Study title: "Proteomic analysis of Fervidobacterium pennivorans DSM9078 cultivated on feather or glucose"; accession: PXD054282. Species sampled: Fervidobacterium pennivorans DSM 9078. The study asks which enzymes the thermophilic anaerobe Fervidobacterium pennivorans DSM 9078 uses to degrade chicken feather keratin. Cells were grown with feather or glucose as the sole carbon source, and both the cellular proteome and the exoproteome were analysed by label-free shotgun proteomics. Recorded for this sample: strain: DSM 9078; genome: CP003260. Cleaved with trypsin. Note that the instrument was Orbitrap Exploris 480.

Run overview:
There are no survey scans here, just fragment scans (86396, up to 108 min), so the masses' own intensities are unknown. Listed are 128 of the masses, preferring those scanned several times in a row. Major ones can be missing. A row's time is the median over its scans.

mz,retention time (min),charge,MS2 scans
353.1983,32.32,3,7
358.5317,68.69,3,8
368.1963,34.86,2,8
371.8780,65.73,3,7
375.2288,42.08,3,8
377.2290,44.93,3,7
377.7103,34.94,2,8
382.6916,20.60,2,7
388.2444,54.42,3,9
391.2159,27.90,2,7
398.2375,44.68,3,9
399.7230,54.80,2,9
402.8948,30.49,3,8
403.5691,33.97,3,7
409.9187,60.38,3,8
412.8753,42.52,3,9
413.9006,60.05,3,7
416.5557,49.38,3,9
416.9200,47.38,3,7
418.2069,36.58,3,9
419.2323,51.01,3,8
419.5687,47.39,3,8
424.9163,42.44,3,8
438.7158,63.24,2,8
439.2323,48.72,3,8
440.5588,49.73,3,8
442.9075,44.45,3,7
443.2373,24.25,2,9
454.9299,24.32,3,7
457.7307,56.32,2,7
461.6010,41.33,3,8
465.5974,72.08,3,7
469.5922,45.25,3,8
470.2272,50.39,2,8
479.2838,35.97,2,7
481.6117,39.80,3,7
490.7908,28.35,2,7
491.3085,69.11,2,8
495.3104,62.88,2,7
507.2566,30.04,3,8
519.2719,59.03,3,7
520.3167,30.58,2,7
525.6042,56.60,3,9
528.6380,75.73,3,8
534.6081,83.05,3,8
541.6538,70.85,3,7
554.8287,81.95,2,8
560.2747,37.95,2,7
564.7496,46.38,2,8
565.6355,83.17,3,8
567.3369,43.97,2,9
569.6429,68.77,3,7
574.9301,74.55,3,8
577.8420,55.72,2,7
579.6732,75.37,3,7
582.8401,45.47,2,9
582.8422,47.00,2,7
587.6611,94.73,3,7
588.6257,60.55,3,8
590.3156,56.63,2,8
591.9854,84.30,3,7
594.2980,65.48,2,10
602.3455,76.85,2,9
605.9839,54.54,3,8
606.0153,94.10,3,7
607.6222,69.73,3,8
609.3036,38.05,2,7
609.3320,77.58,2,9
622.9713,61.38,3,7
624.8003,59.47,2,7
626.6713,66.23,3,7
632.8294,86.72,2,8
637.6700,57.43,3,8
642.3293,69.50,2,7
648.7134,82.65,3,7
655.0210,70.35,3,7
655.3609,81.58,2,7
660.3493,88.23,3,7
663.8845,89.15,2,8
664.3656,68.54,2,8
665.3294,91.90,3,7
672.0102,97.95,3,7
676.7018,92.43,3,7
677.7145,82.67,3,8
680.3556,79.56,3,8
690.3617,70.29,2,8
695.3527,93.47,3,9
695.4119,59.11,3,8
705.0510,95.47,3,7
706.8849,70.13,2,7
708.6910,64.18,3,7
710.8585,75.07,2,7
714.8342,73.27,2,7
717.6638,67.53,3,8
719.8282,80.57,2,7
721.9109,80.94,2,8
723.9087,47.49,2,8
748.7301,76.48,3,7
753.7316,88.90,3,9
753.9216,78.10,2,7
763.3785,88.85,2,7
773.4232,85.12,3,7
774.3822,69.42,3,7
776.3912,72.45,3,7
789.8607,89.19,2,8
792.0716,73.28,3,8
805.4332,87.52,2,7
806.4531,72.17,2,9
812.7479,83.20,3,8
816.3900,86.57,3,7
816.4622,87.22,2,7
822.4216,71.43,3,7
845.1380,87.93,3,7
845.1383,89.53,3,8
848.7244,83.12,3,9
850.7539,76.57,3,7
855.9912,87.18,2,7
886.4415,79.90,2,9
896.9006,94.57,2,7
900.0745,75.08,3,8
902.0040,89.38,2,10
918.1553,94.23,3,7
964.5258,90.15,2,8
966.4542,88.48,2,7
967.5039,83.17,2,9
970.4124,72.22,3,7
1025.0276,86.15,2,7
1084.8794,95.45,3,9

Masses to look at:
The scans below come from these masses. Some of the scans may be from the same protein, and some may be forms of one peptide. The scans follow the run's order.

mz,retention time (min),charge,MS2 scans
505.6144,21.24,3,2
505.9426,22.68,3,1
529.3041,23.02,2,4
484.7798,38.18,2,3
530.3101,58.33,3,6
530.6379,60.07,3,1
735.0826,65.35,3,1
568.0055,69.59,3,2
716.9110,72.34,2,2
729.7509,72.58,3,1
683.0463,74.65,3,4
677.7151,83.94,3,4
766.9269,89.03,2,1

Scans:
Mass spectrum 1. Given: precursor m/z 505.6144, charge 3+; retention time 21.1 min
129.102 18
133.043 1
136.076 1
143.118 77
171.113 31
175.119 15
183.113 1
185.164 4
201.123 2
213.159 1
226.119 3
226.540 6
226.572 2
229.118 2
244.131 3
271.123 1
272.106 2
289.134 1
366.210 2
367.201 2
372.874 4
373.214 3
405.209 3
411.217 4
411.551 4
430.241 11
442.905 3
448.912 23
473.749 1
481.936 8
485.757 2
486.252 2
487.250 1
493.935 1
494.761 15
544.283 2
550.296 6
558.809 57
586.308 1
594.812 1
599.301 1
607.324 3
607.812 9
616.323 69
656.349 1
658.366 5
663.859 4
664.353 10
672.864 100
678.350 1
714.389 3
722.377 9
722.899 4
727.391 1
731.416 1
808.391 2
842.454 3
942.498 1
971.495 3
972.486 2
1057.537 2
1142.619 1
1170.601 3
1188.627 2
Peaks accounted for:
* 143.118 = a2
* 171.113 = b2
* 175.119 = y1
* 185.164 = int(VL-CO)
* 201.123 = int(LD-CO)
* 213.159 = int(VL)
* 229.118 = int(LD)
* 244.131 = int(DK)
* 366.210 = y6²⁺
* 405.209 = y3
* 411.217 = y10³⁺
* 411.551 = y10³⁺ isotope
* 430.241 = y7²⁺
* 448.912 = y11³⁺
* 481.936 = y12³⁺
* 485.757 = y8-H2O²⁺
* 486.252 = y8-NH3²⁺
* 494.761 = y8²⁺
* 544.283 = y4-NH3
* 550.296 = y9-NH3²⁺
* 558.809 = y9²⁺
* 607.324 = y10-H2O²⁺
* 607.812 = y10-NH3²⁺
* 616.323 = y10²⁺
* 663.859 = y11-H2O²⁺
* 664.353 = y11-NH3²⁺
* 672.864 = y11²⁺
* 714.389 = y6-NH3
* 731.416 = y6
* 842.454 = y7-NH3
* 971.495 = y8-NH3
Likeliest peptide: AVLDKEQGLRTER - 99%
Protein: Phosphotransacetylase (Ferpe_2063, H9UF16)

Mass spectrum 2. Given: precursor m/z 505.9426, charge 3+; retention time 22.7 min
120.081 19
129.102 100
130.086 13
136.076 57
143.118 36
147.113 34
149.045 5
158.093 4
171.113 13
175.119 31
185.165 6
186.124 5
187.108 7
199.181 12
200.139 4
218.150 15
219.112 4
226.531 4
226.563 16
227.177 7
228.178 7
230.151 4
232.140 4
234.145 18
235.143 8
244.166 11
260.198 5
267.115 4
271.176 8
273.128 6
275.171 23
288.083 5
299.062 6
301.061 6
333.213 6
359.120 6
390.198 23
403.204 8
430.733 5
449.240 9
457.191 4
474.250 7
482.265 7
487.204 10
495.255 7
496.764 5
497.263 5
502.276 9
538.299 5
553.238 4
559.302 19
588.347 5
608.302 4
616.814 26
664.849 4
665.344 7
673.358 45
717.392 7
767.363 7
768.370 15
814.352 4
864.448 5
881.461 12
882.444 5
Peaks accounted for:
* 143.118 = a2
* 158.093 = y1-NH3
* 171.113 = b2
* 175.119 = y1
* 430.733 = y7²⁺
* 449.240 = y11³⁺
* 482.265 = y12³⁺
* 495.255 = y8²⁺
* 559.302 = y9²⁺
* 608.302 = y10-NH3²⁺
* 616.814 = y10²⁺
* 664.849 = y11-NH3²⁺
* 673.358 = y11²⁺
* 768.370 = b7-NH3
Likeliest peptide: AVLDKEEGLRTER - 95%
Protein: Phosphotransacetylase (Ferpe_2063, H9UF16) (or a close relative)

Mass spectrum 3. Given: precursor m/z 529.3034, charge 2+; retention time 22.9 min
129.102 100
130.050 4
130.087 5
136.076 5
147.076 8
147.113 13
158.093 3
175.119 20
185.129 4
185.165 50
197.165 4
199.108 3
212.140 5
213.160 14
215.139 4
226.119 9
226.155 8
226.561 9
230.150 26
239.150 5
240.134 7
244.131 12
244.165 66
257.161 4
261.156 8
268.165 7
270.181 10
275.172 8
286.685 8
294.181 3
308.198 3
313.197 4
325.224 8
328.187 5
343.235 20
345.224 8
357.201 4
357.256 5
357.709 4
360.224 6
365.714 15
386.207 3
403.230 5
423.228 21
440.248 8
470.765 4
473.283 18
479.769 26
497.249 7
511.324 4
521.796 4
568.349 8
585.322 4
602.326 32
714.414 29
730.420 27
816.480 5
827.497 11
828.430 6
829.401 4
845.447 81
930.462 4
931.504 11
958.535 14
Peaks accounted for:
* 158.093 = y1-NH3
* 175.119 = y1
* 185.165 = a2
* 213.160 = b2
* 244.131 = int(DK)
* 328.187 = b3
* 345.224 = y3
* 365.714 = y6²⁺
* 423.228 = y7²⁺
* 470.765 = y8-H2O²⁺
* 473.283 = y4
* 479.769 = y8²⁺
* 585.322 = b5
* 602.326 = y5
* 730.420 = y6
* 845.447 = y7
* 958.535 = y8
Likeliest peptide: VLDKEQGLR - 99%
Protein: Phosphotransacetylase (Ferpe_2063, H9UF16)

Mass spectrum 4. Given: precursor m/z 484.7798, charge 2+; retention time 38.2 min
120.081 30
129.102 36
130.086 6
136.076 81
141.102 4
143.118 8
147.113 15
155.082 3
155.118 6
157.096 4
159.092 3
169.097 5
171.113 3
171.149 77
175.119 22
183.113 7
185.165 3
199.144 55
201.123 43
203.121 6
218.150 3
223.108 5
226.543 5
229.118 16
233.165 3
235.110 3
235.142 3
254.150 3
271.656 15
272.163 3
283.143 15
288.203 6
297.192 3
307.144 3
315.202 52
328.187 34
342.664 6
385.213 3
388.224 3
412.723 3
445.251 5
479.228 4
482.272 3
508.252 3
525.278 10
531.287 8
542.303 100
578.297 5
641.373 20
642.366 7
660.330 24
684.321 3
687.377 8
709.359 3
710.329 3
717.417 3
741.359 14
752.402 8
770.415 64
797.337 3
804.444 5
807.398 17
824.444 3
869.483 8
Peaks accounted for:
* 129.102 = int(GV-CO)
* 155.082 = int(PG)
* 157.096 = int(GV)
* 171.149 = a2
* 175.119 = y1
* 199.144 = b2
* 201.123 = int(VE-CO)
* 229.118 = int(VE)
* 254.150 = int(VPG)
* 271.656 = y5²⁺
* 328.187 = b3
* 445.251 = y4
* 525.278 = y5-NH3
* 542.303 = y5
* 641.373 = y6
* 752.402 = y7-H2O
* 770.415 = y7
* 869.483 = y8
Likeliest peptide: VVEVPGVNR - 99%
Protein: Phosphotransacetylase (Ferpe_2063, H9UF16)

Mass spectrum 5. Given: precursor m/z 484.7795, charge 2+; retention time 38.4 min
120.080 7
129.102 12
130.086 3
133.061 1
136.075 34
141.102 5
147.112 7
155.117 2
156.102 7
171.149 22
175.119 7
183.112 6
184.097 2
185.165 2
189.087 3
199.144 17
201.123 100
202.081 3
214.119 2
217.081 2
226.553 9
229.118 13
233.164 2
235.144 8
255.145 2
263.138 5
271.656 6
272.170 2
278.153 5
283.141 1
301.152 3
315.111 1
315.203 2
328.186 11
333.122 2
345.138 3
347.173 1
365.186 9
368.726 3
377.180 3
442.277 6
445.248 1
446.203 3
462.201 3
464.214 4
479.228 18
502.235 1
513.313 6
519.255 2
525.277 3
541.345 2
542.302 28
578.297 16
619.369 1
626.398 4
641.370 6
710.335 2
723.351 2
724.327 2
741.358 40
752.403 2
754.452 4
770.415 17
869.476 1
Same precursor as scan 4 and at about the same time. The peaks in common include scan 4's b3, y1, y4, y5, y5²⁺, y6, y7 and y8.
Peaks accounted for:
* 171.149 = a2
* 175.119 = y1
* 199.144 = b2
* 263.138 = y5-NH3²⁺
* 271.656 = y5²⁺
* 328.186 = b3
* 445.248 = y4
* 525.277 = y5-NH3
* 542.302 = y5
* 641.370 = y6
* 752.403 = y7-H2O
* 770.415 = y7
* 869.476 = y8
Likeliest peptide: VVEVPGVNR - 99%
Protein: Phosphotransacetylase (Ferpe_2063, H9UF16)

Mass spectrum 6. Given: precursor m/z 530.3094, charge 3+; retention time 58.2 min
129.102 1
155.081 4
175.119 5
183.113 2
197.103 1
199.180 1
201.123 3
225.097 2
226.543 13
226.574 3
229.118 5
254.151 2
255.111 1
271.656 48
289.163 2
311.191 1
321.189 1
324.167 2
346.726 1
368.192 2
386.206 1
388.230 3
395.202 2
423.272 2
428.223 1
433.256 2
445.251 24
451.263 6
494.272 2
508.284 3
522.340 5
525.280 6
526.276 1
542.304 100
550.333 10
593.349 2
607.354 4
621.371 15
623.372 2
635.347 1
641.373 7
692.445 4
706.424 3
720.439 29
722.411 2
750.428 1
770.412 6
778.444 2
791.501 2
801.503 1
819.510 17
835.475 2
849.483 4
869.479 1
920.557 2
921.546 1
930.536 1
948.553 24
Relative to scan 4, the neutral mass is about 620.36 Da heavier. The peaks in common include that scan's y1, y4, y5, y5²⁺, y6, y7 and y8. Moved by the same mass: scan 4's b2 to 819.510 (b8 here), b3 to 948.553 (b9 here).
Peaks accounted for:
* 155.081 = int(PG)
* 175.119 = y1
* 183.113 = int(LS-H2O)
* 197.103 = int(SH-CO)
* 199.180 = a2
* 201.123 = int(LS)
* 225.097 = int(SH)
* 229.118 = int(VE)
* 254.151 = int(VPG)
* 271.656 = y5²⁺
* 289.163 = y2
* 311.191 = b6²⁺
* 321.189 = y6²⁺
* 324.167 = int(SHV)
* 368.192 = int(PGVN)
* 388.230 = y3
* 395.202 = int(SHVA)
* 423.272 = a4
* 428.223 = y4-NH3
* 433.256 = b4-H2O
* 445.251 = y4
* 451.263 = b4
* 522.340 = a5
* 525.280 = y5-NH3
* 542.304 = y5
* 550.333 = b5
* 621.371 = b6
* 641.373 = y6
* 692.445 = a7
* 720.439 = b7
* 770.412 = y7
* 801.503 = b8-H2O
* 819.510 = b8
* 869.479 = y8
* 920.557 = a9
* 930.536 = b9-H2O
* 948.553 = b9
Likeliest peptide: LLSHVAVVEVPGVNR - 98%
Protein: Phosphotransacetylase (Ferpe_2063, H9UF16)

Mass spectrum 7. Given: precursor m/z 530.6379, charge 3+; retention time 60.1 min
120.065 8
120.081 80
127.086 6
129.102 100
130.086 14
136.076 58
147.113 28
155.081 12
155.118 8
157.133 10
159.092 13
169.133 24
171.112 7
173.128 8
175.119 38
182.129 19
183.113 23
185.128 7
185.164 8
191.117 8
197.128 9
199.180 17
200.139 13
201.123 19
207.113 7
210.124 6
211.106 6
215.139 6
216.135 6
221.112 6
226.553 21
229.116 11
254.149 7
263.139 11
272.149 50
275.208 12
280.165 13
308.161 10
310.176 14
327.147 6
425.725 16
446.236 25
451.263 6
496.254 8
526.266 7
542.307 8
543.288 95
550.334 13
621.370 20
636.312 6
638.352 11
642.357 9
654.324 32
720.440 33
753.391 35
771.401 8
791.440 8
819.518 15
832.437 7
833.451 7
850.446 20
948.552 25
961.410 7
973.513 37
Compared with scan 6, this peptide measures about 0.99 Da heavier. Shared peaks include scan 6's b4, b5, b6, b7, b9 and y1. Shifted by that mass, divided by the ion's charge: scan 6's y4 to 446.236, y5 to 543.288, y5²⁺ to 272.149, y6 to 642.357, y7 to 771.401.
Peaks accounted for:
* 175.119 = y1
* 199.180 = a2
* 254.149 = int(VPG)
* 272.149 = y5²⁺
* 446.236 = y4
* 451.263 = b4
* 526.266 = y5-NH3
* 543.288 = y5
* 550.334 = b5
* 621.370 = b6
* 642.357 = y6
* 720.440 = b7
* 753.391 = y7-H2O
* 771.401 = y7
* 948.552 = b9
Likeliest peptide: LLSHVAVVEVPGVN[Deamidated]R - 95%
Protein: Phosphotransacetylase (Ferpe_2063, H9UF16)

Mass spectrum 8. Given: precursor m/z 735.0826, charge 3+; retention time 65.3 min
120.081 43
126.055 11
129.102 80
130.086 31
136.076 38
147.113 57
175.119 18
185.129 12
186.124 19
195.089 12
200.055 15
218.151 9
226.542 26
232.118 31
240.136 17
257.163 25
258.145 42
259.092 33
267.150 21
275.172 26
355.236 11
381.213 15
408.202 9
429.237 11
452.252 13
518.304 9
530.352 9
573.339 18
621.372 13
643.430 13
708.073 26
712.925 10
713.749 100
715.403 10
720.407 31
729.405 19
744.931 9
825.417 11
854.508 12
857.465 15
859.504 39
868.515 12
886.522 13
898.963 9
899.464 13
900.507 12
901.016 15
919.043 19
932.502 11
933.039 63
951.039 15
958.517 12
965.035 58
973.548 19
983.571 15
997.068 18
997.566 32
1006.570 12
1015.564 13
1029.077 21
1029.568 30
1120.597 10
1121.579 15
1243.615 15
Peaks accounted for:
* 120.081 = immonium F
* 129.102 = y1-H2O
* 130.086 = y1-NH3
* 147.113 = y1
* 257.163 = b4-NH3²⁺
* 258.145 = y2-NH3
* 275.172 = y2
* 530.352 = b4
* 643.430 = b5
* 713.749 = precursor-CH4SO³⁺
* 715.403 = y6
* 729.405 = precursor-NH3³⁺
* 744.931 = b13²⁺
* 859.504 = b7
* 900.507 = b16²⁺
* 901.016 = b16²⁺ isotope
* 958.517 = y17-H2O²⁺
* 965.035 = b17²⁺
* 973.548 = b9
* 1015.564 = y18-NH3²⁺
* 1029.077 = b18²⁺
* 1120.597 = b10
Likeliest peptide: RLIFITDGGM[Oxidation]VIRPTLEQK - 99%
Protein: Phosphotransacetylase (Ferpe_2063, H9UF16)

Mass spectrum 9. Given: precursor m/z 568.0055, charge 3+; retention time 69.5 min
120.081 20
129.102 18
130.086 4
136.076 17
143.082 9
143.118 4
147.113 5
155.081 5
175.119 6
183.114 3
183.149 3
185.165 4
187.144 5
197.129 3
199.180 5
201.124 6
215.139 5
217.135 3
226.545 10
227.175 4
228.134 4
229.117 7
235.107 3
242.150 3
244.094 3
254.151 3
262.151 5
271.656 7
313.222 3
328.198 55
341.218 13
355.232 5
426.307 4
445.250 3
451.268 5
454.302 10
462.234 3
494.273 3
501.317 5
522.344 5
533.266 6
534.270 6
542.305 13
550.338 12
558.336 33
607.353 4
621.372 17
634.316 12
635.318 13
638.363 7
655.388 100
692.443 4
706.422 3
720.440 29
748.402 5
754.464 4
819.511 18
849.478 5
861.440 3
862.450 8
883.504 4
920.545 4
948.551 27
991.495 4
Relative to scan 6, this peptide measures about 113.09 Da heavier. Shared peaks include scan 6's b4, b5, b6, b7, b8 and b9. Shifted by that mass, divided by the ion's charge: scan 6's y3 to 501.317 (y4 here), y4 to 558.336 (y5 here), y5 to 655.388 (y6 here), y5²⁺ to 328.198 (y6²⁺ here), y6 to 754.464 (y7 here).
Peaks accounted for:
* 155.081 = int(PG)
* 183.114 = int(LS-H2O)
* 197.129 = int(VP)
* 199.180 = a2
* 201.124 = int(LS)
* 217.135 = b4-H2O²⁺
* 227.175 = b2
* 229.117 = int(VE)
* 254.151 = int(VPG)
* 328.198 = y6²⁺
* 451.268 = b4
* 501.317 = y4
* 522.344 = a5
* 550.338 = b5
* 558.336 = y5
* 621.372 = b6
* 638.363 = y6-NH3
* 655.388 = y6
* 692.443 = a7
* 720.440 = b7
* 754.464 = y7
* 819.511 = b8
* 883.504 = y8
* 948.551 = b9
Likeliest peptide: LLSHVAVVEVPGVNRL - 99%
Protein: Phosphotransacetylase (Ferpe_2063, H9UF16)

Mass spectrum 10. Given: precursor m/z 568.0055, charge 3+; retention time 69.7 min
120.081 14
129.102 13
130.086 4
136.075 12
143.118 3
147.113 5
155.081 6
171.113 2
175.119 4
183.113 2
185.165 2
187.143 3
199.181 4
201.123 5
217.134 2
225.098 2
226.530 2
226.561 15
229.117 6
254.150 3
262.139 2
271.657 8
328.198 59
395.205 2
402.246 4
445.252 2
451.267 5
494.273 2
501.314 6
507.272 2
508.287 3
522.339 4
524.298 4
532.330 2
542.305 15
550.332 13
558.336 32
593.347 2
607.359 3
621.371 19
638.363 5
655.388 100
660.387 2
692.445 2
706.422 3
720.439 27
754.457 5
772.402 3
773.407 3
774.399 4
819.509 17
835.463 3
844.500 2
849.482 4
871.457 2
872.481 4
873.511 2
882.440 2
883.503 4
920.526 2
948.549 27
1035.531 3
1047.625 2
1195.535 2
Same precursor as scan 9 and at about the same time. Shared peaks include scan 9's b8, b9, y4, y5, y6, y6²⁺, y7 and y8.
Peaks accounted for:
* 143.118 = int(VA-CO)
* 155.081 = int(PG)
* 171.113 = int(VA)
* 183.113 = int(LS-H2O)
* 199.181 = a2
* 201.123 = int(LS)
* 217.134 = b4-H2O²⁺
* 225.098 = int(SH)
* 229.117 = int(VE)
* 254.150 = int(VPG)
* 328.198 = y6²⁺
* 395.205 = int(SHVA)
* 402.246 = y3
* 451.267 = b4
* 501.314 = y4
* 522.339 = a5
* 550.332 = b5
* 558.336 = y5
* 621.371 = b6
* 638.363 = y6-NH3
* 655.388 = y6
* 692.445 = a7
* 720.439 = b7
* 754.457 = y7
* 819.509 = b8
* 883.503 = y8
* 948.549 = b9
* 1047.625 = b10
Likeliest peptide: LLSHVAVVEVPGVNRL - 98%
Protein: Phosphotransacetylase (Ferpe_2063, H9UF16)

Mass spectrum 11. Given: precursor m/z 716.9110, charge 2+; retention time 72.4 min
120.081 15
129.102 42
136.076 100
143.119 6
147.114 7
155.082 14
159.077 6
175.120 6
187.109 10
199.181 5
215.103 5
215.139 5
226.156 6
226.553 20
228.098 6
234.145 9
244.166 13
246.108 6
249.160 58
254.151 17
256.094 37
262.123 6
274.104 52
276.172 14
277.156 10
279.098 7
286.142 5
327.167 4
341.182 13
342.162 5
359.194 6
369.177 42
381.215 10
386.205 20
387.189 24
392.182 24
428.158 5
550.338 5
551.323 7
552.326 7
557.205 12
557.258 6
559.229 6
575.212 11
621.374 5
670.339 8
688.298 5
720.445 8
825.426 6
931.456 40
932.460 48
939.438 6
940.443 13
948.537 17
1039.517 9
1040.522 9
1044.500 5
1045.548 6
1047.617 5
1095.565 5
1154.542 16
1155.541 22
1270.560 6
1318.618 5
Against scan 6, this peptide measures about 156.10 Da lighter. The peaks in common include scan 6's b5, b6 and b7. Moved by the same mass: scan 6's y5 to 386.205 (y4 here).
Peaks accounted for:
* 199.181 = a2
* 215.103 = y2-NH3
* 369.177 = y4-NH3
* 386.205 = y4
* 550.338 = b5
* 621.374 = b6
* 720.445 = b7
* 1047.617 = b10
Likeliest peptide: LLSHVAVVEVPGVN - 75% or anything else - 25%
Protein: Phosphotransacetylase (Ferpe_2063, H9UF16), if the peptide is right

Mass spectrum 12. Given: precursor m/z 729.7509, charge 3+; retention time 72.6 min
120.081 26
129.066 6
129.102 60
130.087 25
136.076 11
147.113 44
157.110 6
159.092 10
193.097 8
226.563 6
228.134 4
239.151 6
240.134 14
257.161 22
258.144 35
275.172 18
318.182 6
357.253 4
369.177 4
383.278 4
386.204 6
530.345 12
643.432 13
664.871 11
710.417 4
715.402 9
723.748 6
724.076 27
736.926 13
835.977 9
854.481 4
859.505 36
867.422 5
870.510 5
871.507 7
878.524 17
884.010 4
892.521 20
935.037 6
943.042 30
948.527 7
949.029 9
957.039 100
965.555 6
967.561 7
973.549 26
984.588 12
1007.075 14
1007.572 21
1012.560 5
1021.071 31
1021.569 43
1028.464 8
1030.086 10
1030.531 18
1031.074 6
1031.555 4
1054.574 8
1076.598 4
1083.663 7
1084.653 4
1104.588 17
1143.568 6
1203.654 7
Compared with scan 8, this peptide measures about 16.00 Da lighter. Recurring here: that scan's b4, b5, b7, b9, y1, y2 and y6. Shifted by that mass, divided by the ion's charge: scan 8's b10 to 1104.588, b13²⁺ to 736.926, b16²⁺ to 892.521, b17²⁺ to 957.039, b18²⁺ to 1021.071.
Peaks accounted for:
* 120.081 = immonium F
* 129.102 = y1-H2O
* 130.087 = y1-NH3
* 147.113 = y1
* 257.161 = b4-NH3²⁺
* 258.144 = y2-NH3
* 275.172 = y2
* 383.278 = b3
* 386.204 = y3-H2O
* 530.345 = b4
* 643.432 = b5
* 664.871 = y12²⁺
* 715.402 = y6
* 723.748 = precursor-H2O³⁺
* 724.076 = precursor-NH3³⁺
* 736.926 = b13²⁺
* 835.977 = b15²⁺
* 854.481 = y7-NH3
* 859.505 = b7
* 871.507 = y7
* 884.010 = b16-NH3²⁺
* 892.521 = b16²⁺
* 948.527 = b17-NH3²⁺
* 949.029 = b17-NH3²⁺ isotope
* 957.039 = b17²⁺
* 967.561 = y8-NH3
* 973.549 = b9
* 984.588 = y8
* 1007.075 = y18-H2O²⁺
* 1007.572 = y18-H2O²⁺ isotope
* 1012.560 = b18-NH3²⁺
* 1021.071 = b18²⁺
* 1021.569 = b18²⁺ isotope
* 1076.598 = a10
* 1083.663 = y9
* 1104.588 = b10
* 1203.654 = b11
Likeliest peptide: RLIFITDGGMVIRPTLEQK - 99%
Protein: Phosphotransacetylase (Ferpe_2063, H9UF16)

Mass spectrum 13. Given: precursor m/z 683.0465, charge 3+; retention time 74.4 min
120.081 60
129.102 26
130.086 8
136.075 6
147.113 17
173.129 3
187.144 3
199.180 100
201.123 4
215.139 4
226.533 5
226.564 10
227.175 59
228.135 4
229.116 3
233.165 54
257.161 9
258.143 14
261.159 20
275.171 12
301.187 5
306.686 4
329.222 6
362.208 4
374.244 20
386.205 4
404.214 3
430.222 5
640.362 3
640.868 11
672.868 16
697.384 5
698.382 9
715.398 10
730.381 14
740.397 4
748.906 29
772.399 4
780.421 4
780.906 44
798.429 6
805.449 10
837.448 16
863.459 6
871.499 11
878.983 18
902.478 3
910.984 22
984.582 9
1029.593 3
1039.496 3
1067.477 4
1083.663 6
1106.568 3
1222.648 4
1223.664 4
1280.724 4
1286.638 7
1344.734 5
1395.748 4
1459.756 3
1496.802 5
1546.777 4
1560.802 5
Compared with scan 8, this peptide measures about 156.11 Da lighter. The peaks in common include that scan's y1, y2 and y6. Moved by the same mass: that scan's b4 to 374.244 (b3 here).
Peaks accounted for:
* 120.081 = immonium F
* 129.102 = y1-H2O
* 130.086 = y1-NH3
* 147.113 = y1
* 187.144 = int(IT-CO)
* 199.180 = a2
* 215.139 = int(IT)
* 227.175 = b2
* 233.165 = int(IF-CO)
* 257.161 = y2-H2O
* 258.143 = y2-NH3
* 261.159 = int(IF)
* 275.171 = y2
* 362.208 = int(FIT)
* 374.244 = b3
* 386.205 = y3-H2O
* 404.214 = y3
* 640.868 = y12-CH4SO²⁺
* 672.868 = y12²⁺
* 697.384 = y6-H2O
* 698.382 = y13-CH4SO²⁺
* 715.398 = y6
* 730.381 = y13²⁺
* 748.906 = y14-CH4SO²⁺
* 772.399 = y14-NH3²⁺
* 780.906 = y14²⁺
* 805.449 = y15-CH4SO²⁺
* 837.448 = y15²⁺
* 871.499 = y7
* 878.983 = y16-CH4SO²⁺
* 910.984 = y16²⁺
* 984.582 = y8
* 1280.724 = y12-CH4SO
* 1344.734 = y12
* 1459.756 = y13
* 1496.802 = y14-CH4SO
* 1560.802 = y14
Likeliest peptide: LIFITDGGM[Oxidation]VIRPTLEQK - 99%
Protein: Phosphotransacetylase (Ferpe_2063, H9UF16)

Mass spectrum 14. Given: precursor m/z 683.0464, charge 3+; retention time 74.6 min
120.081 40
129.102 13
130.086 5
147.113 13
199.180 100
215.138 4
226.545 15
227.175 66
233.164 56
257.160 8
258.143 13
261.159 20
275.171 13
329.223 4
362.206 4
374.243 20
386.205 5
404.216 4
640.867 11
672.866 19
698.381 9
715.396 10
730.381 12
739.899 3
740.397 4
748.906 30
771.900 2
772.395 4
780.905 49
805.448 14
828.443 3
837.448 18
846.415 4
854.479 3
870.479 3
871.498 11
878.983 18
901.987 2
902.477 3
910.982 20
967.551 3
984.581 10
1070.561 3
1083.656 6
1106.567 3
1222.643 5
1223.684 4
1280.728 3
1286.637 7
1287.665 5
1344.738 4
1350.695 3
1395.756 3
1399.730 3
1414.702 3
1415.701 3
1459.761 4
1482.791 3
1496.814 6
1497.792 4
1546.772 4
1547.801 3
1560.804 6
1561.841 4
The same precursor as scan 13 and at about the same time. The peaks in common include that scan's y12, y12²⁺, y13, y13²⁺, y14, y14²⁺, y15²⁺ and y16²⁺.
Peaks accounted for:
* 120.081 = immonium F
* 129.102 = y1-H2O
* 130.086 = y1-NH3
* 147.113 = y1
* 199.180 = a2
* 215.138 = int(IT)
* 227.175 = b2
* 233.164 = int(IF-CO)
* 257.160 = y2-H2O
* 258.143 = y2-NH3
* 261.159 = int(IF)
* 275.171 = y2
* 362.206 = int(FIT)
* 374.243 = b3
* 386.205 = y3-H2O
* 404.216 = y3
* 640.867 = y12-CH4SO²⁺
* 672.866 = y12²⁺
* 698.381 = y13-CH4SO²⁺
* 715.396 = y6
* 730.381 = y13²⁺
* 748.906 = y14-CH4SO²⁺
* 771.900 = y14-H2O²⁺
* 772.395 = y14-NH3²⁺
* 780.905 = y14²⁺
* 805.448 = y15-CH4SO²⁺
* 828.443 = y15-H2O²⁺
* 837.448 = y15²⁺
* 854.479 = y7-NH3
* 871.498 = y7
* 878.983 = y16-CH4SO²⁺
* 902.477 = y16-NH3²⁺
* 910.982 = y16²⁺
* 967.551 = y8-NH3
* 984.581 = y8
* 1083.656 = y9
* 1280.728 = y12-CH4SO
* 1344.738 = y12
* 1395.756 = y13-CH4SO
* 1459.761 = y13
* 1496.814 = y14-CH4SO
* 1560.804 = y14
Likeliest peptide: LIFITDGGM[Oxidation]VIRPTLEQK - 99%
Protein: Phosphotransacetylase (Ferpe_2063, H9UF16)

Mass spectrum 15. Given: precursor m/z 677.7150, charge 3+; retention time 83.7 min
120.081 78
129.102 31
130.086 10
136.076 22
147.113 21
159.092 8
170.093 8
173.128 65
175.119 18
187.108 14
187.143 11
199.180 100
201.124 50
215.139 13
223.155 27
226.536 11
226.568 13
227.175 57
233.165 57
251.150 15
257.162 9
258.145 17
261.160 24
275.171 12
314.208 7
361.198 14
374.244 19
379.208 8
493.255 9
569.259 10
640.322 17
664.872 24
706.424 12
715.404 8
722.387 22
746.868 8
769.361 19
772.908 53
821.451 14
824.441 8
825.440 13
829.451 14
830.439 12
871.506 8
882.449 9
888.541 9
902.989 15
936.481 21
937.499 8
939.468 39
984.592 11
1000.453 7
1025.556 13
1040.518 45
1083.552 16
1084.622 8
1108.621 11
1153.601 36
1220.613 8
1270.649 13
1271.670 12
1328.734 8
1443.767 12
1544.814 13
Against scan 14, this peptide measures about 15.99 Da lighter. Recurring here: scan 14's b2, b3, y1, y2, y6, y7 and y8. Shifted by that mass, divided by the ion's charge: that scan's y12 to 1328.734, y12²⁺ to 664.872, y13 to 1443.767, y13²⁺ to 722.387, y14 to 1544.814.
Peaks accounted for:
* 120.081 = immonium F
* 129.102 = y1-H2O
* 130.086 = y1-NH3
* 147.113 = y1
* 199.180 = a2
* 227.175 = b2
* 257.162 = y2-H2O
* 258.145 = y2-NH3
* 275.171 = y2
* 374.244 = b3
* 664.872 = y12²⁺
* 715.404 = y6
* 722.387 = y13²⁺
* 772.908 = y14²⁺
* 829.451 = y15²⁺
* 871.506 = y7
* 902.989 = y16²⁺
* 984.592 = y8
* 1328.734 = y12
* 1443.767 = y13
* 1544.814 = y14
Likeliest peptide: LIFITDGGMVIRPTLEQK - 99%
Protein: Phosphotransacetylase (Ferpe_2063, H9UF16)

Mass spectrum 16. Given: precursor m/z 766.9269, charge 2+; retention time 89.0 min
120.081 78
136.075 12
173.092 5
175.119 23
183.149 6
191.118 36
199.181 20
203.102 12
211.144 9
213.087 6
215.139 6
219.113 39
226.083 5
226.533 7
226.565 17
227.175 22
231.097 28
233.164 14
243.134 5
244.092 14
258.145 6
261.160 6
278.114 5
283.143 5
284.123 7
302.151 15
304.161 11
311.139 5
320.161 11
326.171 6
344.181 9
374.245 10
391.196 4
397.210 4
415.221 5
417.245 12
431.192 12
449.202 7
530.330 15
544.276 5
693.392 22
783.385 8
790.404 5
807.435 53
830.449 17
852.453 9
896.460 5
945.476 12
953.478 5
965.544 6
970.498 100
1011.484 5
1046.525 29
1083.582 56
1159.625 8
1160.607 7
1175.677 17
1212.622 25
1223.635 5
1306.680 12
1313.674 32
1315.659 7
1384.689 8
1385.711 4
Against scan 15, this peptide measures about 498.28 Da lighter. Shared peaks include scan 15's b2 and b3. Shifted by that mass: scan 15's y12 to 830.449 (y8 here), y13 to 945.476 (y9 here), y14 to 1046.525 (y10 here).
Peaks accounted for:
* 120.081 = immonium F
* 199.181 = a2
* 227.175 = b2
* 374.245 = b3
* 830.449 = y8
* 945.476 = y9
* 1046.525 = y10
* 1159.625 = y11
* 1306.680 = y12
Likeliest peptide: LIFITDGGMVIRPT - 70% or anything else - 30%
Protein: Phosphotransacetylase (Ferpe_2063, H9UF16), if the peptide is right

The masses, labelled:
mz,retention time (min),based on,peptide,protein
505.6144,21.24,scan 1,AVLDKEQGLRTER,Phosphotransacetylase (H9UF16)
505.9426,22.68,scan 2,AVLDKEEGLRTER,Phosphotransacetylase (H9UF16) (or a close relative)
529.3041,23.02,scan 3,VLDKEQGLR,Phosphotransacetylase (H9UF16)
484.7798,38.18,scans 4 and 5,VVEVPGVNR,Phosphotransacetylase (H9UF16)
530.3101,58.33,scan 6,LLSHVAVVEVPGVNR,Phosphotransacetylase (H9UF16)
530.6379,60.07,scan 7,LLSHVAVVEVPGVN[Deamidated]R,Phosphotransacetylase (H9UF16)
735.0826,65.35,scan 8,RLIFITDGGM[Oxidation]VIRPTLEQK,Phosphotransacetylase (H9UF16)
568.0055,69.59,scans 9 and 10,LLSHVAVVEVPGVNRL,Phosphotransacetylase (H9UF16)
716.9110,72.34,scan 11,LLSHVAVVEVPGVN (uncertain),"Phosphotransacetylase (H9UF16), if the peptide is right"
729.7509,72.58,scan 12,RLIFITDGGMVIRPTLEQK,Phosphotransacetylase (H9UF16)
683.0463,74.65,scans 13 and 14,LIFITDGGM[Oxidation]VIRPTLEQK,Phosphotransacetylase (H9UF16)
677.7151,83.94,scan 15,LIFITDGGMVIRPTLEQK,Phosphotransacetylase (H9UF16)
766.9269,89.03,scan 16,LIFITDGGMVIRPT (uncertain),"Phosphotransacetylase (H9UF16), if the peptide is right"

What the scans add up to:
- Scans 1, 2, 3, 4, 5, 6, 7, 8, 9, 10, 12, 13, 14 and 15: 8 peptides of Phosphotransacetylase (Ferpe_2063, H9UF16). These scans cover residues 103-148 of its 293 residues. 1 of the peptides could also come from a close relative. Scans 11 and 16 may belong here too.